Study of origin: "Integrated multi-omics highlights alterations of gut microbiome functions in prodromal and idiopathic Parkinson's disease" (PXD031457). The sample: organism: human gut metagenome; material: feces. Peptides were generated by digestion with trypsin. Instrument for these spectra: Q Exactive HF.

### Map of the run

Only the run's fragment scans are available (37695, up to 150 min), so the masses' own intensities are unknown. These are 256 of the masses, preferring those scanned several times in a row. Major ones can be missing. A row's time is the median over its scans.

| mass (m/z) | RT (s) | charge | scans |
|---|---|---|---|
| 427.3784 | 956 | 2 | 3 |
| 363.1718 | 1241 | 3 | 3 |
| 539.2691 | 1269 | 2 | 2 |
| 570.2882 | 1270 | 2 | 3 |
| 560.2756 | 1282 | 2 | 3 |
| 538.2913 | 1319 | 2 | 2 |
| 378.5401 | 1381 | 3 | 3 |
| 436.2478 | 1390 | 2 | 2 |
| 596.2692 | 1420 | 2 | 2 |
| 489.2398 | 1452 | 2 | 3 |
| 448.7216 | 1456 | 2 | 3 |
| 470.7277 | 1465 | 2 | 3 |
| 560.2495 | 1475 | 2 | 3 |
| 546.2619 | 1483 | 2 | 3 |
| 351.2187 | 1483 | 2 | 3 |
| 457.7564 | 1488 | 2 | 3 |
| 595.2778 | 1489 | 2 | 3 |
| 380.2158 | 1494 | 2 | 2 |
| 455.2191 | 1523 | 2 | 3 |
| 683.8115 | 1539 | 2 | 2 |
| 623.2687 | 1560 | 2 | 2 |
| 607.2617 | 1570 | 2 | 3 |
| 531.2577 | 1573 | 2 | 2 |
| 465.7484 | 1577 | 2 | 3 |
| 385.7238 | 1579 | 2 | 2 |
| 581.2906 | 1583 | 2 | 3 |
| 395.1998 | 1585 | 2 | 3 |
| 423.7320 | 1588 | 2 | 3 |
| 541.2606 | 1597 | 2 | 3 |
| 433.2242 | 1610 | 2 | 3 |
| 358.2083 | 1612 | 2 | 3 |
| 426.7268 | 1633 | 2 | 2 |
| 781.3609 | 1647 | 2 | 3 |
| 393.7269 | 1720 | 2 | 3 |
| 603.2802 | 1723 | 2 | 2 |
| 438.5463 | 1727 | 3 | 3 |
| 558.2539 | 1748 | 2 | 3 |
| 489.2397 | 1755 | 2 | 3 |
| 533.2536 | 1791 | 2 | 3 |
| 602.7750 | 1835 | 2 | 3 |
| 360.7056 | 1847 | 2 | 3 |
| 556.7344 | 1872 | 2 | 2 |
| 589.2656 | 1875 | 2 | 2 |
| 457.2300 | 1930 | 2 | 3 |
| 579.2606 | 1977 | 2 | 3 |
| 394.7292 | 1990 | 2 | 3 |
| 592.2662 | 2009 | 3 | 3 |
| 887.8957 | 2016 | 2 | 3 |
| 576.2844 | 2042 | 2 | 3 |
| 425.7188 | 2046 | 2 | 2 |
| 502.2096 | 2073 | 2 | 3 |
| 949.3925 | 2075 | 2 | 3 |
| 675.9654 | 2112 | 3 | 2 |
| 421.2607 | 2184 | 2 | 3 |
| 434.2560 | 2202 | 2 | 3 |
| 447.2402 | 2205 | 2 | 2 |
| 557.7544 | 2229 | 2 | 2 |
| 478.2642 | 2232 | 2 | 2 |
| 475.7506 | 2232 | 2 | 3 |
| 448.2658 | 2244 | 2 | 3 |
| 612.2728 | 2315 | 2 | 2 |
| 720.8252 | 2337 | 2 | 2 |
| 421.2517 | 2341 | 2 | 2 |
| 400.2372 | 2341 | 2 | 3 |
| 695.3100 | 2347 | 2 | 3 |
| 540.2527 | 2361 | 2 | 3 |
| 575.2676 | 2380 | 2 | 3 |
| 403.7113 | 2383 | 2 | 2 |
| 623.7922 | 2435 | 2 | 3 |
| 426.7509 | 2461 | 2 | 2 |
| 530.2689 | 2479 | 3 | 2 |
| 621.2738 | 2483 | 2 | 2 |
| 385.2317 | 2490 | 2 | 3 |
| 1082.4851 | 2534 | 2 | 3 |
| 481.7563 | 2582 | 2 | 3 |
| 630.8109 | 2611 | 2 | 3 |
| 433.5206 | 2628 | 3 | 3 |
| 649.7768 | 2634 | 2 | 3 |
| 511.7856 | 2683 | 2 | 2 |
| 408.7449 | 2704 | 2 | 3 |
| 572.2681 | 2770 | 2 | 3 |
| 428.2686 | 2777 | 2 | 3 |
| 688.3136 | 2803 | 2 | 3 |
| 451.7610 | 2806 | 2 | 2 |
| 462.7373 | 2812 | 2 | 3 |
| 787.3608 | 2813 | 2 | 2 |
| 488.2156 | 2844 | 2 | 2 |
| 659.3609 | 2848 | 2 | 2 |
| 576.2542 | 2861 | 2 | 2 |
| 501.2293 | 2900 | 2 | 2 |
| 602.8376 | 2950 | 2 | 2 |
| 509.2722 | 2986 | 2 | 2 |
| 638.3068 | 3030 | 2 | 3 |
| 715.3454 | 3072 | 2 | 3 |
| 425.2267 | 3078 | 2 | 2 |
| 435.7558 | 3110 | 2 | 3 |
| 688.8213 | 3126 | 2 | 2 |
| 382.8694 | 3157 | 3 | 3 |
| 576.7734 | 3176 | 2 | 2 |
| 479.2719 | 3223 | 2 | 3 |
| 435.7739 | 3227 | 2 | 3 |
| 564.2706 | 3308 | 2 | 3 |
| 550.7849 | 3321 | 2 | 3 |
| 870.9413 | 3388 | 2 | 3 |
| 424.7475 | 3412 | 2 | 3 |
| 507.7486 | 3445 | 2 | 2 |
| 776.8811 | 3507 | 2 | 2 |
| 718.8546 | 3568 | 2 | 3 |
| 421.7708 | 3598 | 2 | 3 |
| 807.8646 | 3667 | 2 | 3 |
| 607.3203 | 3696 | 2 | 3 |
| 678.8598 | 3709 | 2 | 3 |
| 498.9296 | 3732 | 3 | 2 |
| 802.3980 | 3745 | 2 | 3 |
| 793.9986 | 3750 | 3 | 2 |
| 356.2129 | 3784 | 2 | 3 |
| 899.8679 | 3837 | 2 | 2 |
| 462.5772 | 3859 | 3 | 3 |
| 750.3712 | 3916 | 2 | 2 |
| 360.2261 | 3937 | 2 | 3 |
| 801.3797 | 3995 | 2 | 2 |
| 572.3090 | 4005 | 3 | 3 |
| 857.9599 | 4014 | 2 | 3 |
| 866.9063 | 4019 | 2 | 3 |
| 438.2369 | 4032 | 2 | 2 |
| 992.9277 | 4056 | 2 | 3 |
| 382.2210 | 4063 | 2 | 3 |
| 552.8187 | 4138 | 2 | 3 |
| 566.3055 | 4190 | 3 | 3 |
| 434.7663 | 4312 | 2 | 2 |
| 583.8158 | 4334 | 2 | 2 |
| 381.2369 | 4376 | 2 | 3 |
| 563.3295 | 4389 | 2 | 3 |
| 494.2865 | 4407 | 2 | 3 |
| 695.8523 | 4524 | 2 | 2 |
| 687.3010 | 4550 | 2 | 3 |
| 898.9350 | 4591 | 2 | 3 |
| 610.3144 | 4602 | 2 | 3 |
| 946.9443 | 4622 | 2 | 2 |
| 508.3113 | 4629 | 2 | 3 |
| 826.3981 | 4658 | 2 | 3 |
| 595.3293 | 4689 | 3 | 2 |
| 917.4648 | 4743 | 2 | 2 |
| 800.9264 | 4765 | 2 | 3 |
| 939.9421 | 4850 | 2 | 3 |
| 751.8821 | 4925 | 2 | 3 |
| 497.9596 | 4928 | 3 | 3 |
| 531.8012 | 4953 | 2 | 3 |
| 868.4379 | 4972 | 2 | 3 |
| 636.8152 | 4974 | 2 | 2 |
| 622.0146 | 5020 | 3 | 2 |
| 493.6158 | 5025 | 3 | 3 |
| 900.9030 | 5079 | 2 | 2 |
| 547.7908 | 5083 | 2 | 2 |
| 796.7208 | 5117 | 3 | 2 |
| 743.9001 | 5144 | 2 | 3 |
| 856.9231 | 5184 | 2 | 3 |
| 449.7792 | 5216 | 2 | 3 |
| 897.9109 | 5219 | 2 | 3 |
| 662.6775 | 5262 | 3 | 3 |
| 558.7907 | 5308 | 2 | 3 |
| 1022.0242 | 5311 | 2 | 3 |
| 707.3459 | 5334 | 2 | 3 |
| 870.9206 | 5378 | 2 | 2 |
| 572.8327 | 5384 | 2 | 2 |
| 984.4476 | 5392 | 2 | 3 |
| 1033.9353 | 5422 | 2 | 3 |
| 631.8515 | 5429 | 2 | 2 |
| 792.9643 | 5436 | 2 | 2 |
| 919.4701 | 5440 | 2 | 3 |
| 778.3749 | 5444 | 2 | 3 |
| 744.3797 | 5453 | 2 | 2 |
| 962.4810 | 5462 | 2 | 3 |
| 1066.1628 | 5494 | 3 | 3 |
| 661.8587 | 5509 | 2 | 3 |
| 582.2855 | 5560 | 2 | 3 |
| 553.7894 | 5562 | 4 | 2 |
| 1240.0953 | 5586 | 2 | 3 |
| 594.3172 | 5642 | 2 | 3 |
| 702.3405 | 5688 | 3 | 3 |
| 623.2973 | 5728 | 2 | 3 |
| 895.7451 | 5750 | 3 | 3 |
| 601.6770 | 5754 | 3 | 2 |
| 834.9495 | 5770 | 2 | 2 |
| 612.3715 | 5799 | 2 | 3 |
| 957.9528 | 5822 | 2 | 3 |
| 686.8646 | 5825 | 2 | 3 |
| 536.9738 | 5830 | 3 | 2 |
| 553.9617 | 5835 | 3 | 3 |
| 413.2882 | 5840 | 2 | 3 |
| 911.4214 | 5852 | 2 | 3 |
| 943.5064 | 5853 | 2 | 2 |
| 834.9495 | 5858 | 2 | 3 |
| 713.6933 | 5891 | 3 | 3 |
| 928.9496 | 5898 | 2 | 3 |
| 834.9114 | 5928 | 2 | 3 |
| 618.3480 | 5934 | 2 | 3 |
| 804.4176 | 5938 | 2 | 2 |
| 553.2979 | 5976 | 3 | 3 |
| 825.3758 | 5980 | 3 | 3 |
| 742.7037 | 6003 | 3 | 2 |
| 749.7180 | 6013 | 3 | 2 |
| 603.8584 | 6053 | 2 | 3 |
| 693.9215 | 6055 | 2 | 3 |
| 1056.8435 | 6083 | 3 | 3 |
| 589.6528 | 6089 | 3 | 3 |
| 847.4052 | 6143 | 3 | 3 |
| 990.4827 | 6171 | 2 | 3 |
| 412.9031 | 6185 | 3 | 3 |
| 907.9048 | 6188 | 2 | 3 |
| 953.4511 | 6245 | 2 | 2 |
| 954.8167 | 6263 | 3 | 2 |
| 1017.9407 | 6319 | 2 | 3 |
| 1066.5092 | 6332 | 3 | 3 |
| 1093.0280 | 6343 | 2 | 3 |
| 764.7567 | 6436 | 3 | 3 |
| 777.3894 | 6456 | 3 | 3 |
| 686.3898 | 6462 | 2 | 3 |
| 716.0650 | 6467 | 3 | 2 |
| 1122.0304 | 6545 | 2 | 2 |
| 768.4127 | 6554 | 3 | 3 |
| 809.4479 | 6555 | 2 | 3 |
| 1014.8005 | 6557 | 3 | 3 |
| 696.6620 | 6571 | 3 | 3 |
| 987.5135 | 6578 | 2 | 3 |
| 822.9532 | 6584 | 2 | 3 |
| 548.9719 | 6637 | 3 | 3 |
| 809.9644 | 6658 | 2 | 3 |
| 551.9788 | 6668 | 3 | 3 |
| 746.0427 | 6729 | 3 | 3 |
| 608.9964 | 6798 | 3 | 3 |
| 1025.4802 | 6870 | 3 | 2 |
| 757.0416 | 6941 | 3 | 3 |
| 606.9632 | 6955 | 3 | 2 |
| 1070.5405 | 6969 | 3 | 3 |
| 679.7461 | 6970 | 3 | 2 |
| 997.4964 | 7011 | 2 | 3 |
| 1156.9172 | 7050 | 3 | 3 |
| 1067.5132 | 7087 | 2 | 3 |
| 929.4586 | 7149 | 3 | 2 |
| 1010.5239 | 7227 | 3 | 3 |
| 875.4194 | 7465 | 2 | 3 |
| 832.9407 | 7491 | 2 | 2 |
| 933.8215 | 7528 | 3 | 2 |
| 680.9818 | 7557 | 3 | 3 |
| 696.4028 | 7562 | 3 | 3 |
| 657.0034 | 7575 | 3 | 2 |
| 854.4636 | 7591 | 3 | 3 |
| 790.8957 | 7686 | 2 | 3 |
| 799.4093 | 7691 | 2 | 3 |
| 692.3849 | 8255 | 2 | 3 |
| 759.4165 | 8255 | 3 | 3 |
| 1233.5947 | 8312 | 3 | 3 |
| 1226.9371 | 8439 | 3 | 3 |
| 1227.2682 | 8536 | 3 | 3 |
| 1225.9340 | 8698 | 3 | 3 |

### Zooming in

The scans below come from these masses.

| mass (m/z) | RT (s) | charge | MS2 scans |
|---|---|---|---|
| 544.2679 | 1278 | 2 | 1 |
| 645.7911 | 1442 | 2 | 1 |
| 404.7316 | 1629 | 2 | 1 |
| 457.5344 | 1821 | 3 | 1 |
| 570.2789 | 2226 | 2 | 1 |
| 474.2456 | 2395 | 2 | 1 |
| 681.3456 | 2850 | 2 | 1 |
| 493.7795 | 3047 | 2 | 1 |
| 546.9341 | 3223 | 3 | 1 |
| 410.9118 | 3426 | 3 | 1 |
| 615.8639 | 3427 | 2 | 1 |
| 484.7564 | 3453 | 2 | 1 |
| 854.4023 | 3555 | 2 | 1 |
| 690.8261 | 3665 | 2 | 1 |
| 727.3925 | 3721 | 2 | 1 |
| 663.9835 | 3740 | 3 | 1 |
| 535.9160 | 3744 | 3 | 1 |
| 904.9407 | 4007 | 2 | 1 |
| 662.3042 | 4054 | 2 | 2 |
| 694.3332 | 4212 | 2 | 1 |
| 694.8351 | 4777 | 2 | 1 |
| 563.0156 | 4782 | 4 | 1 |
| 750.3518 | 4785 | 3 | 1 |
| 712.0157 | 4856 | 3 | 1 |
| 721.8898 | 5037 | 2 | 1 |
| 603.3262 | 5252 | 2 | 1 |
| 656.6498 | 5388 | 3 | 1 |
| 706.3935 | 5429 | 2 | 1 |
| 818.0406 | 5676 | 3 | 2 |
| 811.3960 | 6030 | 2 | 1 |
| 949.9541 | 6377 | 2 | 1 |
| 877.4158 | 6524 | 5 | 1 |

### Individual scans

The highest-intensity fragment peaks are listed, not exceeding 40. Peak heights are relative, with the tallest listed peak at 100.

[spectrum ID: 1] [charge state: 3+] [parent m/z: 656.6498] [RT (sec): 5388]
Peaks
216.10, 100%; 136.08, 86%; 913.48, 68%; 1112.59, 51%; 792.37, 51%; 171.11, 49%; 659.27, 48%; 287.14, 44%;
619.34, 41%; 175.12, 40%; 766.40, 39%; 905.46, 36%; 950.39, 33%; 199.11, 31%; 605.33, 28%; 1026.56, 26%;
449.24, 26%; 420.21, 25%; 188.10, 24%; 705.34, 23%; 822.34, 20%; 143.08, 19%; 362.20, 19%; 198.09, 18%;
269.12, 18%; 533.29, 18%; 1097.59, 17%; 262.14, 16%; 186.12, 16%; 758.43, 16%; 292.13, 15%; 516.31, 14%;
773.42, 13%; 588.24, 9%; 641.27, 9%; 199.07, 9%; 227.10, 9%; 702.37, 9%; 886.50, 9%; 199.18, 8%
Interpretation: GHTYEAYQILSGDLSADK
Assignment confidence: very high, 99%
Interpreted peaks: 262.14 [y2]; 420.21 [y4]; 533.29 [y5]; 705.34 [y7]; 792.37 [y8]; 905.46 [y9]; 588.24 [b5]; 659.27 [b6]; 822.34 [b7]; 950.39 [b8]; 641.27 [b6-H2O]; 136.08 [immonium Y]
Further peaks fit a co-eluting peptide: NTAIFFGLSGTGK/2 at m/z 656.85, with 216.10 [b2]; 287.14 [b3]; 362.20 [y4]; 449.24 [y5]; 619.34 [y7]; 766.40 [y8]; 913.48 [y9]; 1026.56 [y10]

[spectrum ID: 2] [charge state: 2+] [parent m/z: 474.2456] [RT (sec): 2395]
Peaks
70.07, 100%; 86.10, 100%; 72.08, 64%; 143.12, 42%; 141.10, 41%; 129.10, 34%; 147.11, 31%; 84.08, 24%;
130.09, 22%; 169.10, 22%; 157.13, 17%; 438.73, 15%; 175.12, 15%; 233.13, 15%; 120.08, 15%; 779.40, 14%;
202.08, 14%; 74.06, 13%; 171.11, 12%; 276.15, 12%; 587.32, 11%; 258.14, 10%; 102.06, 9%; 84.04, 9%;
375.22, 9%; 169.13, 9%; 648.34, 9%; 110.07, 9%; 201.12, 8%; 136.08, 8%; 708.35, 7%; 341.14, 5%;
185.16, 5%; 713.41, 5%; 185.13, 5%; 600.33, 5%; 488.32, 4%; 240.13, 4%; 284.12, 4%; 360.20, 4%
Interpretation: unassigned

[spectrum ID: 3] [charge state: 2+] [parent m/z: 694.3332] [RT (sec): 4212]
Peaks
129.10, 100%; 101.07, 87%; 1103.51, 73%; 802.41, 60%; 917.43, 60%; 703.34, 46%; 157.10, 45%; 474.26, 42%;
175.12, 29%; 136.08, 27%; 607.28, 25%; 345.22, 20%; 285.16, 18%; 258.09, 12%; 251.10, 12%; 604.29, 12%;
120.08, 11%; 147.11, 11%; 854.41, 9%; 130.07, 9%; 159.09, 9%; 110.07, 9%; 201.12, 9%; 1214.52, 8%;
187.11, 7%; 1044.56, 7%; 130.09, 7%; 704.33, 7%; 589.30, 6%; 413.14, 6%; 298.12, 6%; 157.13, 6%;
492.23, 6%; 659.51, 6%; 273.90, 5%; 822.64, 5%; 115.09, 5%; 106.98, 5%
Interpretation: GVQWDVNDEGLR
Assignment confidence: very high, 99%
Interpreted peaks: 175.12 [y1]; 345.22 [y3]; 474.26 [y4]; 589.30 [y5]; 703.34 [y6]; 802.41 [y7]; 917.43 [y8]; 1103.51 [y9]; 157.10 [b2]; 285.16 [b3]; 607.28 [y10-H2O++]; 129.10 [a2]; 101.07 [immonium Q]; 159.09 [immonium W]

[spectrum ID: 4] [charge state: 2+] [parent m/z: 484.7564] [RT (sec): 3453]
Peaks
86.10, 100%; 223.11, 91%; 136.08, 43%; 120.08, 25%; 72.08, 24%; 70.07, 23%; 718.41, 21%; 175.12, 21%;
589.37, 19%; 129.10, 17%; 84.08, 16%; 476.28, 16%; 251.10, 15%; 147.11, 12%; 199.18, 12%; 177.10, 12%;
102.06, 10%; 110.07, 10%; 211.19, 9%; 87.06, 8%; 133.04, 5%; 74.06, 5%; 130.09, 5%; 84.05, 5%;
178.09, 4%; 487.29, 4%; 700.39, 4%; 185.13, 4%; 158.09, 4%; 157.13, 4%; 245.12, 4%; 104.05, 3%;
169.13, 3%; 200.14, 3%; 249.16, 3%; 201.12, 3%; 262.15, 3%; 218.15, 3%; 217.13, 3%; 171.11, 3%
Interpretation: SYELTLSR
Assignment confidence: very high, 99%
Interpreted peaks: 175.12 [y1]; 262.15 [y2]; 476.28 [y4]; 589.37 [y5]; 718.41 [y6]; 251.10 [b2]; 158.09 [y1-NH3]; 245.12 [y2-NH3]; 700.39 [y6-H2O]; 223.11 [a2]; 201.12 [internal LS]; 74.06 [immonium T]; 84.05 [immonium E-H2O]; 86.10 [immonium L/I]; 102.06 [immonium E]; 136.08 [immonium Y]

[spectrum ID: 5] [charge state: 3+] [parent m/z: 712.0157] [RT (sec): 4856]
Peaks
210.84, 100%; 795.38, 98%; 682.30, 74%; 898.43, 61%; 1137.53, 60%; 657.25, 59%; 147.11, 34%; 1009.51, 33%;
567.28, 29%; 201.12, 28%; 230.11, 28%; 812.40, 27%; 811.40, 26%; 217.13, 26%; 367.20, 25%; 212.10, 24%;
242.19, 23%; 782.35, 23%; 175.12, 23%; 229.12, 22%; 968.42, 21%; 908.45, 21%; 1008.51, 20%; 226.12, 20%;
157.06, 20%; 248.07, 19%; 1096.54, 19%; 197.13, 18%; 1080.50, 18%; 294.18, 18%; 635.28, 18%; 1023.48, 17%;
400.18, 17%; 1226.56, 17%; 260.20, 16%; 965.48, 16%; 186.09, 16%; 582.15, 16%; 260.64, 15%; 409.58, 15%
Interpretation: IKPNDTNDVNDLLDAEGYK
Assignment confidence: very high, 99%
Interpreted peaks: 147.11 [y1]; 367.20 [y3]; 567.28 [y5]; 682.30 [y6]; 795.38 [y7]; 1023.48 [y9]; 1137.53 [y10]; 242.19 [b2]; 898.43 [b8]; 1226.56 [b11]; 657.25 [internal PNDTND]

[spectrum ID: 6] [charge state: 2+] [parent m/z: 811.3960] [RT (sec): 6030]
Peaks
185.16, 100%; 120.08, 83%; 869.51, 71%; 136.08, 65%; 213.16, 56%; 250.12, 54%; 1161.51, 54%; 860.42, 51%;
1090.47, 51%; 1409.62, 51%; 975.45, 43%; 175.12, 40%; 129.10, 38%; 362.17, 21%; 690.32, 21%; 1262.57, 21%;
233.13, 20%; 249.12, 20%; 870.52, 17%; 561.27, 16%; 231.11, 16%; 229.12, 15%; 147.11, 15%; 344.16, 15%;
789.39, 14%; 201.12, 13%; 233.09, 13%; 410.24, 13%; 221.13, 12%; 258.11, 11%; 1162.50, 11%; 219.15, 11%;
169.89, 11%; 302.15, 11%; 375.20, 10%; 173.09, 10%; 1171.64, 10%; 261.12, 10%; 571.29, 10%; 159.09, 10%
Interpretation: IVFTADDAVEWAER
Assignment confidence: very high, 99%
Interpreted peaks: 175.12 [y1]; 375.20 [y3]; 561.27 [y4]; 690.32 [y5]; 789.39 [y6]; 860.42 [y7]; 975.45 [y8]; 1090.47 [y9]; 1161.51 [y10]; 1262.57 [y11]; 1409.62 [y12]; 213.16 [b2]; 185.16 [a2]; 173.09 [internal TA]; 201.12 [internal VE-CO]; 221.13 [internal FT-CO]; 229.12 [internal VE]; 231.11 [internal FT-H2O]; 249.12 [internal FT]; 120.08 [immonium F]; 159.09 [immonium W]

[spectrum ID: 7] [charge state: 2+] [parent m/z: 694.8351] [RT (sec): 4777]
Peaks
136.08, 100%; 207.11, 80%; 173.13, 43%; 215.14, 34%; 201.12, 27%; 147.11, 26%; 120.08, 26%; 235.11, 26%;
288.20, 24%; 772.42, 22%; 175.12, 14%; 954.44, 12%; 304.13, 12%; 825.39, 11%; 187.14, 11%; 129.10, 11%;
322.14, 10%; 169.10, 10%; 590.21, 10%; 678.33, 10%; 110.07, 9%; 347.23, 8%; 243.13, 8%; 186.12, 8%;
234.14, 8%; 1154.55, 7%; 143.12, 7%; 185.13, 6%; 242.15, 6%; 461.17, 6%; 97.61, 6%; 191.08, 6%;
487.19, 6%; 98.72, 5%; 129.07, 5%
Interpretation: AYSLEFDDTLSK
Assignment confidence: very high, 99%
Interpreted peaks: 147.11 [y1]; 234.14 [y2]; 347.23 [y3]; 678.33 [y6]; 825.39 [y7]; 954.44 [y8]; 1154.55 [y10]; 235.11 [b2]; 322.14 [b3]; 129.10 [y1-H2O]; 304.13 [b3-H2O]; 207.11 [a2]; 173.13 [internal SL-CO]; 187.14 [internal TL-CO]; 201.12 [internal SL]; 215.14 [internal TL]; 243.13 [internal LE]; 120.08 [immonium F]; 136.08 [immonium Y]

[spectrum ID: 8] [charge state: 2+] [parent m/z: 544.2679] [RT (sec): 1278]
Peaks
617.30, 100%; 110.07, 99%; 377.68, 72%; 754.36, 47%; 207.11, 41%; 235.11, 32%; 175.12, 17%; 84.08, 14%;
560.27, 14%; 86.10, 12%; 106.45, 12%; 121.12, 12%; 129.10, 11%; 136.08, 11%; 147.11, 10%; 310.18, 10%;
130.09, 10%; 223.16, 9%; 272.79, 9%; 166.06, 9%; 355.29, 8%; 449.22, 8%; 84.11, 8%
Interpretation: SFVHGGAQER
Assignment confidence: very high, 99%
Interpreted peaks: 175.12 [y1]; 560.27 [y5]; 617.30 [y6]; 754.36 [y7]; 377.68 [y7++]; 235.11 [b2]; 207.11 [a2]; 110.07 [immonium H]

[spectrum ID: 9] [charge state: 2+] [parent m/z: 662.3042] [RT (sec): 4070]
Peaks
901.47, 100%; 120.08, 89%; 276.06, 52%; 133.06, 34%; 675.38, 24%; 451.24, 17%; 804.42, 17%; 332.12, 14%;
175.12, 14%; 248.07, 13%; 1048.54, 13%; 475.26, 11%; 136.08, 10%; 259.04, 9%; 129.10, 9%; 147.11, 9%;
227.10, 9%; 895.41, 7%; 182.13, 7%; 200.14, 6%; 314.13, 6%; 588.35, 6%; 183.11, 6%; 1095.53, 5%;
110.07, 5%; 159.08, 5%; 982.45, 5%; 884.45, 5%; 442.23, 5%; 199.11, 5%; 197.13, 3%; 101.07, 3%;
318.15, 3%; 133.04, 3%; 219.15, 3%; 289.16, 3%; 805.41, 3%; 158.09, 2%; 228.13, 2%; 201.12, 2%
Interpretation: DC[Carbamidomethyl]FPESLSVNR
Assignment confidence: very high, 99%
Interpreted peaks: 175.12 [y1]; 289.16 [y2]; 475.26 [y4]; 588.35 [y5]; 675.38 [y6]; 804.42 [y7]; 901.47 [y8]; 451.24 [y8++]; 1048.54 [y9]; 276.06 [b2]; 158.09 [y1-NH3]; 884.45 [y8-NH3]; 442.23 [y8-H2O++]; 248.07 [a2]; 183.11 [internal SL-H2O]; 199.11 [internal PE-CO]; 201.12 [internal SL]; 227.10 [internal PE]; 314.13 [internal PES]; 120.08 [immonium F]; 133.04 [immonium C(cam)]

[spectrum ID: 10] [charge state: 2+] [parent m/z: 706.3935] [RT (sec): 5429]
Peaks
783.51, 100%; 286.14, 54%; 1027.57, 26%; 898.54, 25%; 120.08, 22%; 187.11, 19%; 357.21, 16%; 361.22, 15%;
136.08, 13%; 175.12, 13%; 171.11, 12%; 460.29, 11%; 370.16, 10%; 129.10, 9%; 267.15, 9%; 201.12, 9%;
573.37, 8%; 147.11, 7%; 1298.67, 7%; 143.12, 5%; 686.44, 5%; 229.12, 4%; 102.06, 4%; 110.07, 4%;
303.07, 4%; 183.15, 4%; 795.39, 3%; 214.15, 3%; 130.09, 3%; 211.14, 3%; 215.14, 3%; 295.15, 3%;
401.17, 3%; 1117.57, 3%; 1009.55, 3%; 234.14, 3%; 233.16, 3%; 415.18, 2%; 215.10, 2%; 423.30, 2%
Interpretation: LGDVEDPLLVSVR
Assignment confidence: very high, 99%
Interpreted peaks: 175.12 [y1]; 361.22 [y3]; 460.29 [y4]; 573.37 [y5]; 783.51 [y7]; 898.54 [y8]; 1027.57 [y9]; 171.11 [b2]; 286.14 [b3]; 143.12 [a2]; 183.15 [internal PL-CO]; 187.11 [internal VS]; 201.12 [internal VE-CO]; 211.14 [internal PL]; 215.10 [internal DV]; 229.12 [internal VE]; 401.17 [internal GDVE]; 423.30 [internal PLLV]; 102.06 [immonium E]

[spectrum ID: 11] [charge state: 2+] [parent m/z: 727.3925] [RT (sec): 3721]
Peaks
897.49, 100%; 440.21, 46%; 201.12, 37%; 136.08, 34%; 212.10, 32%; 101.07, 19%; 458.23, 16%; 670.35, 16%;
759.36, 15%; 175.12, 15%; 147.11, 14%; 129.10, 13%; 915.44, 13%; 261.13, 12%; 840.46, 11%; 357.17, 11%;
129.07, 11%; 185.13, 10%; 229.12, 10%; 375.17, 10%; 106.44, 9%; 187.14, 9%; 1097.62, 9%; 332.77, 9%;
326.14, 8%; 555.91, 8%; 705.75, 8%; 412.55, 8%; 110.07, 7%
Interpretation: DLQTVGIGPGQVNR
Assignment confidence: high, 95%
Interpreted peaks: 175.12 [y1]; 670.35 [y6]; 840.46 [y8]; 897.49 [y9]; 1097.62 [y11]; 229.12 [b2]; 357.17 [b3]; 458.23 [b4]; 440.21 [b4-H2O]; 201.12 [a2]; 212.10 [internal GPG]; 101.07 [immonium Q]

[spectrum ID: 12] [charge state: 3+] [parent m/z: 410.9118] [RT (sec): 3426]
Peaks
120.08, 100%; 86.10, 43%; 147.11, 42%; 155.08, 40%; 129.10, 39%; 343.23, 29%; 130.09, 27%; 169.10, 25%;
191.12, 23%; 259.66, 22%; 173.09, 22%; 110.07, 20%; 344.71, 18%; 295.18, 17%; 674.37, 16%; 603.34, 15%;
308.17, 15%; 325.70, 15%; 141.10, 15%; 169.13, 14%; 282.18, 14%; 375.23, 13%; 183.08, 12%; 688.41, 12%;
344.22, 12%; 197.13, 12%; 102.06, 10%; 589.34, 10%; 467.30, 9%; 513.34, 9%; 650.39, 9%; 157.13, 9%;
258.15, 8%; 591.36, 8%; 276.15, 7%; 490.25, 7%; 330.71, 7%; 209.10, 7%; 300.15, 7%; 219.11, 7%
Interpretation: EAPAIVHAVPVK
Assignment confidence: very high, 99%
Interpreted peaks: 147.11 [y1]; 343.23 [y3]; 513.34 [y5]; 650.39 [y6]; 325.70 [y6++]; 375.23 [y7++]; 467.30 [y9++]; 344.22 [y10+++]; 129.10 [y1-H2O]; 130.09 [y1-NH3]; 183.08 [b2-H2O]; 102.06 [a1]; 173.09 [a2]; 282.18 [internal PAI]; 308.17 [internal VHA]; 589.34 [internal PAIVHA]; 86.10 [immonium L/I]; 110.07 [immonium H]

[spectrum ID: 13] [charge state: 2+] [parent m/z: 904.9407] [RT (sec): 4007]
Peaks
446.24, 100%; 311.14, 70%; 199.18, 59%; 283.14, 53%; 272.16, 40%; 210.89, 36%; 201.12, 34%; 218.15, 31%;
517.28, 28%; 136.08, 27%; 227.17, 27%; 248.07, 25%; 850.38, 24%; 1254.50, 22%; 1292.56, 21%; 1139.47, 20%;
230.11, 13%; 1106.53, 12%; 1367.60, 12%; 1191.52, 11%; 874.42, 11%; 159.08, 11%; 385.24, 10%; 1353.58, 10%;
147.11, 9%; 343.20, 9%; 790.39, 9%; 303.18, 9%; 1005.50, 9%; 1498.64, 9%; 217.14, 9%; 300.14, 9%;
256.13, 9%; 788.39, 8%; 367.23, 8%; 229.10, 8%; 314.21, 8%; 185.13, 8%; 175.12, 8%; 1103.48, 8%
Interpretation: IISAASC[Carbamidomethyl]TTNC[Carbamidomethyl]LAPMAK
Assignment confidence: very high, 99%
Interpreted peaks: 147.11 [y1]; 218.15 [y2]; 446.24 [y4]; 517.28 [y5]; 790.39 [y7]; 1106.53 [y10]; 1353.58 [y12]; 227.17 [b2]; 314.21 [b3]; 385.24 [b4]; 201.12 [y2-NH3]; 367.23 [b4-H2O]; 199.18 [a2]; 159.08 [internal SA]; 185.13 [internal LA]; 229.10 [internal PM]; 230.11 [internal SAA]; 248.07 [internal SC[Carbamidomethyl]]; 272.16 [internal ISA]; 300.14 [internal APM]; 343.20 [internal ISAA]

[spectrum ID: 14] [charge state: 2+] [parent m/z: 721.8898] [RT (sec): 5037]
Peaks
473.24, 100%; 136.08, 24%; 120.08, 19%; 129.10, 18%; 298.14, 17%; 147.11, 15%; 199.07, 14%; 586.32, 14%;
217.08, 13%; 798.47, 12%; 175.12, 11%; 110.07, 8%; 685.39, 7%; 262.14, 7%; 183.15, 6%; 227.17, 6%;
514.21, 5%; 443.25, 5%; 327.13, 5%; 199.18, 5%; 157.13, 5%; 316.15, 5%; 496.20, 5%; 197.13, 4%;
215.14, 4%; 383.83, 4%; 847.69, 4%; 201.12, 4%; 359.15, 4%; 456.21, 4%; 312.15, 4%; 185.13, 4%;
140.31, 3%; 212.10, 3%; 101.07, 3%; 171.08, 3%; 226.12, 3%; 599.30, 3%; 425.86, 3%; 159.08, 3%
Interpretation: ESVDTLIVIPNDK
Assignment confidence: very high, 99%
Interpreted peaks: 147.11 [y1]; 262.14 [y2]; 473.24 [y4]; 586.32 [y5]; 685.39 [y6]; 798.47 [y7]; 217.08 [b2]; 316.15 [b3]; 129.10 [y1-H2O]; 359.15 [y3-NH3]; 456.21 [y4-NH3]; 199.07 [b2-H2O]; 298.14 [b3-H2O]; 514.21 [b5-H2O]; 197.13 [internal TL-H2O]; 199.18 [internal LI-CO]; 212.10 [internal PN]; 215.14 [internal TL]; 227.17 [internal LI]; 327.13 [internal PND]; 443.25 [internal DTLI]

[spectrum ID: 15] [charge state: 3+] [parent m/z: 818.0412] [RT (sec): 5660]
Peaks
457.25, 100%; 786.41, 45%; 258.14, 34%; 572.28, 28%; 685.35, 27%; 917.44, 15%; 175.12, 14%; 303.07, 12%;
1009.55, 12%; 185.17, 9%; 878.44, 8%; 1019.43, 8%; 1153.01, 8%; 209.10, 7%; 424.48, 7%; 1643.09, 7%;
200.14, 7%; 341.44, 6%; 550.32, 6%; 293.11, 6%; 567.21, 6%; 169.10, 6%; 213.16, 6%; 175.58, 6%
Interpretation: SGIMC[Carbamidomethyl]TIHAYTGDQMTLDGPQR
Assignment confidence: high, 90%
Interpreted peaks: 175.12 [y1]; 457.25 [y4]; 572.28 [y5]; 685.35 [y6]; 786.41 [y7]; 917.44 [y8]; 258.14 [b3]; 209.10 [internal HA]

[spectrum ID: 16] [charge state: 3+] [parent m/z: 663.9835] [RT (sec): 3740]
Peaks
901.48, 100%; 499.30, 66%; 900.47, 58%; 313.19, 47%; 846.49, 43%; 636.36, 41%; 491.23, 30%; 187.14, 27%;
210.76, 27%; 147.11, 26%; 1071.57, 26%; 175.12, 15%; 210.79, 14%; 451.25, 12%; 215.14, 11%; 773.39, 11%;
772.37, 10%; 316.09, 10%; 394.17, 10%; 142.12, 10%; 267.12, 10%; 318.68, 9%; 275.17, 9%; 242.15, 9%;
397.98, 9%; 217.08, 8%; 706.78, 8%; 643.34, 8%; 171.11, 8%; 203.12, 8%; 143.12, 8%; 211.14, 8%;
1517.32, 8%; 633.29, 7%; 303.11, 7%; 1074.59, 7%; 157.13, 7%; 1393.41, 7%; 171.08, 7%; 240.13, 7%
Interpretation: QWM[Oxidation]ENPNNNPIHPNLR
Assignment confidence: high, 90%
Interpreted peaks: 175.12 [y1]; 499.30 [y4]; 636.36 [y5]; 318.68 [y5++]; 846.49 [y7]; 1074.59 [y9]; 643.34 [y11++]

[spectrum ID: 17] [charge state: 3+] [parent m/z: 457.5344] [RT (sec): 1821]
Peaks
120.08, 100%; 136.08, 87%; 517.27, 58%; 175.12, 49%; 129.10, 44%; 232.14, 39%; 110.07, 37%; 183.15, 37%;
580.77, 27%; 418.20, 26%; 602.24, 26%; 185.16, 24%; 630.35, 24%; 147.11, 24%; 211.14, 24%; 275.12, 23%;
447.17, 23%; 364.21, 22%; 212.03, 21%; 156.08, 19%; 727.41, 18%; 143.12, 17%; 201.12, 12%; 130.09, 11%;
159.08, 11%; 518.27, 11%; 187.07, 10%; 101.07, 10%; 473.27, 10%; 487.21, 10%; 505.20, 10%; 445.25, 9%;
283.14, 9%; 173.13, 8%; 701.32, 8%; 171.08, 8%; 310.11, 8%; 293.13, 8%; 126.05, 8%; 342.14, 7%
Interpretation: no peptide assigned

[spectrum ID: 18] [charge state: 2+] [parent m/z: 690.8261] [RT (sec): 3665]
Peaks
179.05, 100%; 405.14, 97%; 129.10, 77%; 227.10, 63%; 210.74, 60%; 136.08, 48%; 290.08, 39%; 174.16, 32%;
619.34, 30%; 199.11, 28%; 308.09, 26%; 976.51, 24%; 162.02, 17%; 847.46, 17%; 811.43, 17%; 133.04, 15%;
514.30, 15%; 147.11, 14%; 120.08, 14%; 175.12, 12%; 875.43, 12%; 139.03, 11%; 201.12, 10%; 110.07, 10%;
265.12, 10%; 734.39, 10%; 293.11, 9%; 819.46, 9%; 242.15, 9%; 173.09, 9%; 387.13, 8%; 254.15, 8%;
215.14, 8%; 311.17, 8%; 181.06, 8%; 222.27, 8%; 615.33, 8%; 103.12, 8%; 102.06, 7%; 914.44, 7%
Interpretation: KGNTYGLIEPEC[Carbamidomethyl]
Assignment confidence: high, 90%
Interpreted peaks: 179.05 [y1]; 308.09 [y2]; 405.14 [y3]; 734.39 [b7]; 847.46 [b8]; 976.51 [b9]; 290.08 [y2-H2O]; 387.13 [y3-H2O]; 819.46 [a8]; 102.06 [immonium E]; 133.04 [immonium C(cam)]; 136.08 [immonium Y]

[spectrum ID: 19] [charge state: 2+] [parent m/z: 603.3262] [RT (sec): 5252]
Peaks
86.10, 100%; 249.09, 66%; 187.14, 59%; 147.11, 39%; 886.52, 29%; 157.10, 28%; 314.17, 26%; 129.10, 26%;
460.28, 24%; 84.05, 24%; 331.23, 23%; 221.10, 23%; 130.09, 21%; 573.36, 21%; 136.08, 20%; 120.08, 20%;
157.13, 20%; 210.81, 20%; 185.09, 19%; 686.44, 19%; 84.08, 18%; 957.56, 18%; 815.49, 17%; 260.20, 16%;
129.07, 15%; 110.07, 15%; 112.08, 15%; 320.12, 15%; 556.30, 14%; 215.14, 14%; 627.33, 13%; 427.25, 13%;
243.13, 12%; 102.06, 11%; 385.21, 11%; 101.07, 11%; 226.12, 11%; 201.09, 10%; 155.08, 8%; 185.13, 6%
Interpretation: M[Oxidation]TAAEIIEAIK
Assignment confidence: very high, 99%
Interpreted peaks: 147.11 [y1]; 260.20 [y2]; 331.23 [y3]; 460.28 [y4]; 573.36 [y5]; 686.44 [y6]; 815.49 [y7]; 886.52 [y8]; 957.56 [y9]; 249.09 [b2]; 320.12 [b3]; 129.10 [y1-H2O]; 130.09 [y1-NH3]; 185.09 [b2-CH4SO]; 221.10 [a2]; 157.13 [internal AI-CO]; 185.13 [internal AI]; 201.09 [internal AE]; 215.14 [internal EI-CO]; 243.13 [internal EI]; 314.17 [internal AEI]; 385.21 [internal AAEI]; 427.25 [internal AEII]; 84.05 [immonium E-H2O]; 84.08 [immonium K-NH3]; 86.10 [immonium L/I]; 102.06 [immonium E]

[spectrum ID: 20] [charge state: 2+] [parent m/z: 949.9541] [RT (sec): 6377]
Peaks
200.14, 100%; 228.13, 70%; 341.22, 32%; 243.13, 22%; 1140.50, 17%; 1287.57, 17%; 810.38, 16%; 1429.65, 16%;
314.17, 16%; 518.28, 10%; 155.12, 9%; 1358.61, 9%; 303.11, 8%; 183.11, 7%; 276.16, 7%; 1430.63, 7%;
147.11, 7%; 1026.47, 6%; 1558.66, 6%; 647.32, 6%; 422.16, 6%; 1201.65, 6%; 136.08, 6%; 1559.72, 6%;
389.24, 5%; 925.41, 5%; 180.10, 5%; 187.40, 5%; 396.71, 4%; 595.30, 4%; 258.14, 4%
Interpretation: NILEAAFNTDYEEIEK
Assignment confidence: very high, 99%
Interpreted peaks: 147.11 [y1]; 276.16 [y2]; 389.24 [y3]; 518.28 [y4]; 647.32 [y5]; 810.38 [y6]; 925.41 [y7]; 1026.47 [y8]; 1140.50 [y9]; 1287.57 [y10]; 1358.61 [y11]; 1429.65 [y12]; 1558.66 [y13]; 228.13 [b2]; 341.22 [b3]; 258.14 [y2-H2O]; 595.30 [b6-NH3]; 200.14 [a2]; 243.13 [internal LE]; 314.17 [internal LEA]; 422.16 [internal YEE]; 136.08 [immonium Y]

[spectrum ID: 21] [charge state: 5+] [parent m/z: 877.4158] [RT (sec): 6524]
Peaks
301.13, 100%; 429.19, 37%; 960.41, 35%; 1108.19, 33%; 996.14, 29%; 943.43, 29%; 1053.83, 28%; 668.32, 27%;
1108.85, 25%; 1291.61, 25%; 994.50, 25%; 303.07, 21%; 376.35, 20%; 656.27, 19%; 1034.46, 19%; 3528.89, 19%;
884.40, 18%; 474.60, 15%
Interpretation: YHQVSTDEVYGDLPLDRPDLFFHEDTPIHTSSPYSSSK with an M+3 precursor
Assignment confidence: low, 60%
Not ruled out: something unlisted [low, 40%]
Interpreted peaks: 668.32 [y6]; 943.43 [y9]; 996.14 [y26+++]; 301.13 [b2]; 429.19 [b3]; 960.41 [b8]

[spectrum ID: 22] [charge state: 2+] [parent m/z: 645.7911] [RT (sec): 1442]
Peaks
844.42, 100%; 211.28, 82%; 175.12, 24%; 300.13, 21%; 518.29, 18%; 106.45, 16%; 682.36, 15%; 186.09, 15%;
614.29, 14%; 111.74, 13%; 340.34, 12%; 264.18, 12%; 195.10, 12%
Interpretation: ANNM[Oxidation]PNDTIER
Assignment confidence: very high, 99%
Interpreted peaks: 175.12 [y1]; 518.29 [y4]; 844.42 [y7]; 186.09 [b2]; 300.13 [b3]

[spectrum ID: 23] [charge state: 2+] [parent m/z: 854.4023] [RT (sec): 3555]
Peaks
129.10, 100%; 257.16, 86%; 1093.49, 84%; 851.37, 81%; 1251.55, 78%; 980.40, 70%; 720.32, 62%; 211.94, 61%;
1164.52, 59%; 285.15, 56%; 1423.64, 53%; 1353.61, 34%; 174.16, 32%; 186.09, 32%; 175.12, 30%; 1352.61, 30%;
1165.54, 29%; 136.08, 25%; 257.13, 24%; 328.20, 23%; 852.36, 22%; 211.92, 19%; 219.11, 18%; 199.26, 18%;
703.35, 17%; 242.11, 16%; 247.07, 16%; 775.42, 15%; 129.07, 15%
Interpretation: AGGVATSALEMSQNSER
Assignment confidence: very high, 99%
Interpreted peaks: 175.12 [y1]; 720.32 [y6]; 851.37 [y7]; 980.40 [y8]; 1093.49 [y9]; 1164.52 [y10]; 1251.55 [y11]; 1352.61 [y12]; 1423.64 [y13]; 129.07 [b2]; 186.09 [b3]; 285.15 [b4]; 257.16 [a4]; 1353.61 [y12 iso1]

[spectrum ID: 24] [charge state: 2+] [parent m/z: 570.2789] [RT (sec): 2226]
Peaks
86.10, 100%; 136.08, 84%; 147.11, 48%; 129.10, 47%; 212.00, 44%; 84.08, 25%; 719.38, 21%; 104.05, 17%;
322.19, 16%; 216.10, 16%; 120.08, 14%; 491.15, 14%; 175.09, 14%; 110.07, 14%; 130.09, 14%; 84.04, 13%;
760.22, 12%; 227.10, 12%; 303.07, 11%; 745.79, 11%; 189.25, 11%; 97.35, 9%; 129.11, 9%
Interpretation: unknown

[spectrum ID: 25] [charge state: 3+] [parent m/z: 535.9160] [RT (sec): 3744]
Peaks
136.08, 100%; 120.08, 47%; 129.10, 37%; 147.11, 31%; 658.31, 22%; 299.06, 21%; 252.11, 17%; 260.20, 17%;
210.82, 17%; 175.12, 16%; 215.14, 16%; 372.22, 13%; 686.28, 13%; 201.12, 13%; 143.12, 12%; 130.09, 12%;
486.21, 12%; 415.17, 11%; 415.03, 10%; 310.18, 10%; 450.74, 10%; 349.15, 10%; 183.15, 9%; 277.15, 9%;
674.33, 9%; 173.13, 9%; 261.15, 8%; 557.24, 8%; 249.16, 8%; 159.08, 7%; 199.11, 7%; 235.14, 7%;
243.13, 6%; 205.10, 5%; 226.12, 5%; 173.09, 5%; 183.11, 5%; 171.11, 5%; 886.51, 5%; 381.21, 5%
Interpretation: NHYAAEYVYNAYK
Assignment confidence: very high, 99%
Interpreted peaks: 147.11 [y1]; 310.18 [y2]; 381.21 [y3]; 658.31 [y5]; 252.11 [b2]; 415.17 [b3]; 486.21 [b4]; 557.24 [b5]; 686.28 [b6]; 129.10 [y1-H2O]; 130.09 [y1-NH3]; 349.15 [internal YNA]; 136.08 [immonium Y]

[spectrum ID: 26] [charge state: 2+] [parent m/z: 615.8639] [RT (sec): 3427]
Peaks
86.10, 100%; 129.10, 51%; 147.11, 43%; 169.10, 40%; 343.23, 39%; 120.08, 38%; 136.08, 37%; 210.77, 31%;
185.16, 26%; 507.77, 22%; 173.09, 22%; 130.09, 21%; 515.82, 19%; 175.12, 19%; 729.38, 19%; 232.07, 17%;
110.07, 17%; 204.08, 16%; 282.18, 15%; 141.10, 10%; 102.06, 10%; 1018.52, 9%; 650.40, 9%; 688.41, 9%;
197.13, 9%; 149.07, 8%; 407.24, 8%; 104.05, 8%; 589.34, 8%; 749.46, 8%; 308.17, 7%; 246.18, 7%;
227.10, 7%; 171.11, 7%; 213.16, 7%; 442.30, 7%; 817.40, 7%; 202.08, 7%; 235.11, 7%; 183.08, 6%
Same neutral mass as scan 12, in a different charge state and at about the same time. The peaks in common include scan 12's y1, y3 and y6.
Interpretation: EAPAIVHAVPVK
Assignment confidence: very high, 99%
Interpreted peaks: 147.11 [y1]; 246.18 [y2]; 343.23 [y3]; 442.30 [y4]; 650.40 [y6]; 749.46 [y7]; 515.82 [y10++]; 129.10 [y1-H2O]; 130.09 [y1-NH3]; 183.08 [b2-H2O]; 102.06 [a1]; 173.09 [a2]; 141.10 [internal AP-CO]; 169.10 [internal AP]; 171.11 [internal AV]; 185.16 [internal IV-CO]; 197.13 [internal VP]; 213.16 [internal IV]; 282.18 [internal PAI]; 308.17 [internal VHA]; 407.24 [internal VHAV]; 589.34 [internal PAIVHA]; 86.10 [immonium L/I]; 110.07 [immonium H]

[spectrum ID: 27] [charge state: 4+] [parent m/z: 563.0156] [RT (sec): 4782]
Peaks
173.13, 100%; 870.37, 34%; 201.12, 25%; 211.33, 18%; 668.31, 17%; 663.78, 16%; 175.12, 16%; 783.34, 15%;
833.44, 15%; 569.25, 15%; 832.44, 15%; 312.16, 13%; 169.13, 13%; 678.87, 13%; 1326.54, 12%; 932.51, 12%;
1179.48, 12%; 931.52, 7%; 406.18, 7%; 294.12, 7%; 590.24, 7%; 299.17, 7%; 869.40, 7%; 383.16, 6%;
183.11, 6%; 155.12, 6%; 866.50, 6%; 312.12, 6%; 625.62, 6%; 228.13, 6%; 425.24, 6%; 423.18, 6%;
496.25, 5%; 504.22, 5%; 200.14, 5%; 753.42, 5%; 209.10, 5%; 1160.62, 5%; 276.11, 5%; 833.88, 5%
Interpretation: TVSSHALNIFGDHSDVYAC[Carbamidomethyl]R
Assignment confidence: very high, 99%
Interpreted peaks: 175.12 [y1]; 406.18 [y3]; 569.25 [y4]; 668.31 [y5]; 783.34 [y6]; 870.37 [y7]; 504.22 [y8++]; 1179.48 [y10]; 590.24 [y10++]; 1326.54 [y11]; 663.78 [y11++]; 833.88 [y14++]; 869.40 [y15++]; 625.62 [y16+++]; 201.12 [b2]; 383.16 [y6-H2O++]; 183.11 [b2-H2O]; 173.13 [a2]; 200.14 [internal LN-CO]; 209.10 [internal HA]; 228.13 [internal LN]; 299.17 [internal ALN]

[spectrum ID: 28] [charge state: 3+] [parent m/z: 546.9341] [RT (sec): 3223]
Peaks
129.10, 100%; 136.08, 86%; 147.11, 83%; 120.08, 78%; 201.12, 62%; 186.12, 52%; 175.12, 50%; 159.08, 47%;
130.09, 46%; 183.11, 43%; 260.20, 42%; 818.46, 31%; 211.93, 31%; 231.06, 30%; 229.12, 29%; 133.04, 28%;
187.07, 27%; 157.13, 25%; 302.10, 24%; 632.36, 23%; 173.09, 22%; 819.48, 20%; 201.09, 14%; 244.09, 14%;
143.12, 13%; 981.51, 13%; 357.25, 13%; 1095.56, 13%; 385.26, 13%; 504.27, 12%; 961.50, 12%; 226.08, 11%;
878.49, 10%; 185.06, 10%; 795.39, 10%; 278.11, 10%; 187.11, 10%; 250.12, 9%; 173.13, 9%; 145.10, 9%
Interpretation: LDDAENYSVKDEIK
Assignment confidence: very high, 99%
Interpreted peaks: 147.11 [y1]; 260.20 [y2]; 504.27 [y4]; 632.36 [y5]; 818.46 [y7]; 981.51 [y8]; 1095.56 [y9]; 229.12 [b2]; 129.10 [y1-H2O]; 130.09 [y1-NH3]; 201.12 [a2]; 302.10 [internal DDA]; 136.08 [immonium Y]

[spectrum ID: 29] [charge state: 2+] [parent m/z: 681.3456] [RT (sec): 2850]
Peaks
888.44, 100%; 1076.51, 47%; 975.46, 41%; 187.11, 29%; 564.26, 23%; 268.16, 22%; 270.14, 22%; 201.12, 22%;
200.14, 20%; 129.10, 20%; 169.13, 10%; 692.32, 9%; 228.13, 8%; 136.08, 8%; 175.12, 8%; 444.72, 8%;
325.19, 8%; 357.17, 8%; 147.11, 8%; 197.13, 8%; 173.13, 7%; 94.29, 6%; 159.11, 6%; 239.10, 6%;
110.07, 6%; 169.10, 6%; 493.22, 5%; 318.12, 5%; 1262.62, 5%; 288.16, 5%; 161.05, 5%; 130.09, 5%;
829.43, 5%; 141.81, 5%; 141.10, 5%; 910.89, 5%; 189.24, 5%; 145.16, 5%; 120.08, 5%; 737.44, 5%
Interpretation: VSVTSPVQASAC[Carbamidomethyl]R
Assignment confidence: very high, 99%
Interpreted peaks: 175.12 [y1]; 493.22 [y4]; 564.26 [y5]; 692.32 [y6]; 888.44 [y8]; 444.72 [y8++]; 975.46 [y9]; 1076.51 [y10]; 1262.62 [y12]; 187.11 [b2]; 318.12 [y2-NH3]; 169.10 [b2-H2O]; 268.16 [b3-H2O]; 159.11 [a2]; 169.13 [internal PV-CO]; 173.13 [internal VT-CO]; 197.13 [internal PV]; 200.14 [internal VQ-CO]; 201.12 [internal VT]; 228.13 [internal VQ]; 270.14 [internal SVT-H2O]; 288.16 [internal SVT]; 325.19 [internal PVQ]

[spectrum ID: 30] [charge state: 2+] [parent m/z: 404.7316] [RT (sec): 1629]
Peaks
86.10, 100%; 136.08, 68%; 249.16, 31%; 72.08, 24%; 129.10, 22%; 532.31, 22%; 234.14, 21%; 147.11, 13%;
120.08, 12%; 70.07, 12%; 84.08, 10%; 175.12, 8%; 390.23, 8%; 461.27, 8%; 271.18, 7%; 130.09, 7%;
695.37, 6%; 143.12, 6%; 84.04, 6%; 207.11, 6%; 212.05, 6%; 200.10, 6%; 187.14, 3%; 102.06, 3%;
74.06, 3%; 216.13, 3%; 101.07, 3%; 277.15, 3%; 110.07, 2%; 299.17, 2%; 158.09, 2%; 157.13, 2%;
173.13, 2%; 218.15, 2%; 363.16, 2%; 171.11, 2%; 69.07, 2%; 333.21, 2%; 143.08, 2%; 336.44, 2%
Interpretation: LYAAGVSK
Assignment confidence: very high, 99%
Interpreted peaks: 147.11 [y1]; 234.14 [y2]; 333.21 [y3]; 390.23 [y4]; 461.27 [y5]; 532.31 [y6]; 695.37 [y7]; 277.15 [b2]; 129.10 [y1-H2O]; 130.09 [y1-NH3]; 216.13 [y2-H2O]; 249.16 [a2]; 143.08 [internal AA]; 200.10 [internal AAG]; 299.17 [internal AAGV]; 72.08 [immonium V]; 84.08 [immonium K-NH3]; 86.10 [immonium L/I]; 136.08 [immonium Y]

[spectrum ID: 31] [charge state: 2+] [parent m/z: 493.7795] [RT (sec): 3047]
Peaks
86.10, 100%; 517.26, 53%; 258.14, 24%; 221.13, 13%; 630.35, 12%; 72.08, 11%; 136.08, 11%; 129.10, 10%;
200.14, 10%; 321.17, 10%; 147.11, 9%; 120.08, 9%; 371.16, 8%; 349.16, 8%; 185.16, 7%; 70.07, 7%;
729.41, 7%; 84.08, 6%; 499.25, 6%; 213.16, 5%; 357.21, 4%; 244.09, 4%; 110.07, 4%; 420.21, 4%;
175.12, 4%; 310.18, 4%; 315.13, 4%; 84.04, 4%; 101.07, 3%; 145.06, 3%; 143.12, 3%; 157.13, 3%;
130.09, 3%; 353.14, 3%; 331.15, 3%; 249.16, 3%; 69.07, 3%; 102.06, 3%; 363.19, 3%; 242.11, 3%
Interpretation: SGIVIPGSEK
Assignment confidence: very high, 99%
Interpreted peaks: 147.11 [y1]; 363.19 [y3]; 420.21 [y4]; 517.26 [y5]; 630.35 [y6]; 729.41 [y7]; 145.06 [b2]; 258.14 [b3]; 357.21 [b4]; 129.10 [y1-H2O]; 130.09 [y1-NH3]; 499.25 [y5-H2O]; 185.16 [internal IV-CO]; 213.16 [internal IV]; 242.11 [internal PGS]; 371.16 [internal PGSE]; 70.07 [immonium P]; 72.08 [immonium V]; 84.04 [immonium E-H2O]; 84.08 [immonium K-NH3]; 86.10 [immonium L/I]; 102.06 [immonium E]

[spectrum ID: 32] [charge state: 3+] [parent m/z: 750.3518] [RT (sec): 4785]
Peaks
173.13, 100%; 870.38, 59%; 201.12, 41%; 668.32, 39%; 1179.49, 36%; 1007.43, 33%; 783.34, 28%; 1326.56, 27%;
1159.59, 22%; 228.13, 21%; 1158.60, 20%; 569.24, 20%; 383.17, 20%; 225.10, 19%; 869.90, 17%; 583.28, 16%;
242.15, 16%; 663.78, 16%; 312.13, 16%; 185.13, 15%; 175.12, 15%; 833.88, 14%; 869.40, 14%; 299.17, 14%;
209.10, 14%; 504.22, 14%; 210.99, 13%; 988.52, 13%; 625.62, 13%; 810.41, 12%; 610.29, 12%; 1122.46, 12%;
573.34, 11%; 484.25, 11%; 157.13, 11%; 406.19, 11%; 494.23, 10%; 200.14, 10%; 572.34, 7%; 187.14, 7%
Same neutral mass as scan 27, at another charge and at about the same time. Recurring here: scan 27's y6, y7, y8++, y10, y11, y11++, y14++ and y15++.
Interpretation: TVSSHALNIFGDHSDVYAC[Carbamidomethyl]R
Assignment confidence: very high, 99%
Interpreted peaks: 175.12 [y1]; 406.19 [y3]; 569.24 [y4]; 668.32 [y5]; 783.34 [y6]; 870.38 [y7]; 1007.43 [y8]; 504.22 [y8++]; 1122.46 [y9]; 1179.49 [y10]; 1326.56 [y11]; 663.78 [y11++]; 833.88 [y14++]; 869.40 [y15++]; 201.12 [b2]; 583.28 [b6]; 810.41 [b8]; 383.17 [y6-H2O++]; 494.23 [b5-H2O]; 173.13 [a2]; 157.13 [internal AL-CO]; 185.13 [internal AL]; 200.14 [internal LN-CO]; 209.10 [internal HA]; 225.10 [internal SH]; 228.13 [internal LN]; 299.17 [internal ALN]; 312.13 [internal SSH]; 869.90 [y15++ iso1]

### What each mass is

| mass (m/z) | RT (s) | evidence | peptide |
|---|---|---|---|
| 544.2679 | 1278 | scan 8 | SFVHGGAQER |
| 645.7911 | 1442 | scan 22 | ANNM[Oxidation]PNDTIER |
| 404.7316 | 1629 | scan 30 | LYAAGVSK |
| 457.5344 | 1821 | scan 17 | unknown |
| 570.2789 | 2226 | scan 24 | unknown |
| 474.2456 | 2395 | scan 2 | unknown |
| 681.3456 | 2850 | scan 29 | VSVTSPVQASAC[Carbamidomethyl]R |
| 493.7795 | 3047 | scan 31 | SGIVIPGSEK |
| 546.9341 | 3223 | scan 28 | LDDAENYSVKDEIK |
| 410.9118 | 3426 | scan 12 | EAPAIVHAVPVK |
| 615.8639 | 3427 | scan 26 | EAPAIVHAVPVK |
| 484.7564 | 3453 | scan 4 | SYELTLSR |
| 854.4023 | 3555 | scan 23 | AGGVATSALEMSQNSER |
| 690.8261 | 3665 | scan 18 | KGNTYGLIEPEC[Carbamidomethyl] |
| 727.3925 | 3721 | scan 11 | DLQTVGIGPGQVNR |
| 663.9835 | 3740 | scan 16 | QWM[Oxidation]ENPNNNPIHPNLR |
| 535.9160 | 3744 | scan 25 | NHYAAEYVYNAYK |
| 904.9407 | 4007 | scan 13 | IISAASC[Carbamidomethyl]TTNC[Carbamidomethyl]LAPMAK |
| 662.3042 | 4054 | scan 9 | DC[Carbamidomethyl]FPESLSVNR |
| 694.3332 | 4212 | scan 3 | GVQWDVNDEGLR |
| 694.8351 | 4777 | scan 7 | AYSLEFDDTLSK |
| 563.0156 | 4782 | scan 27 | TVSSHALNIFGDHSDVYAC[Carbamidomethyl]R |
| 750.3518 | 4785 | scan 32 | TVSSHALNIFGDHSDVYAC[Carbamidomethyl]R |
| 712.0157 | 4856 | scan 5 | IKPNDTNDVNDLLDAEGYK |
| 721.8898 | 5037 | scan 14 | ESVDTLIVIPNDK |
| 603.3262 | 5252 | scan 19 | M[Oxidation]TAAEIIEAIK |
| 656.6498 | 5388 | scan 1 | GHTYEAYQILSGDLSADK |
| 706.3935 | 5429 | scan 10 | LGDVEDPLLVSVR |
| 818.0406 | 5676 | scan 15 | SGIMC[Carbamidomethyl]TIHAYTGDQMTLDGPQR |
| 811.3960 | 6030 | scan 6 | IVFTADDAVEWAER |
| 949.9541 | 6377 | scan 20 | NILEAAFNTDYEEIEK |
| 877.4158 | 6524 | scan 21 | YHQVSTDEVYGDLPLDRPDLFFHEDTPIHTSSPYSSSK with an M+3 precursor (uncertain) |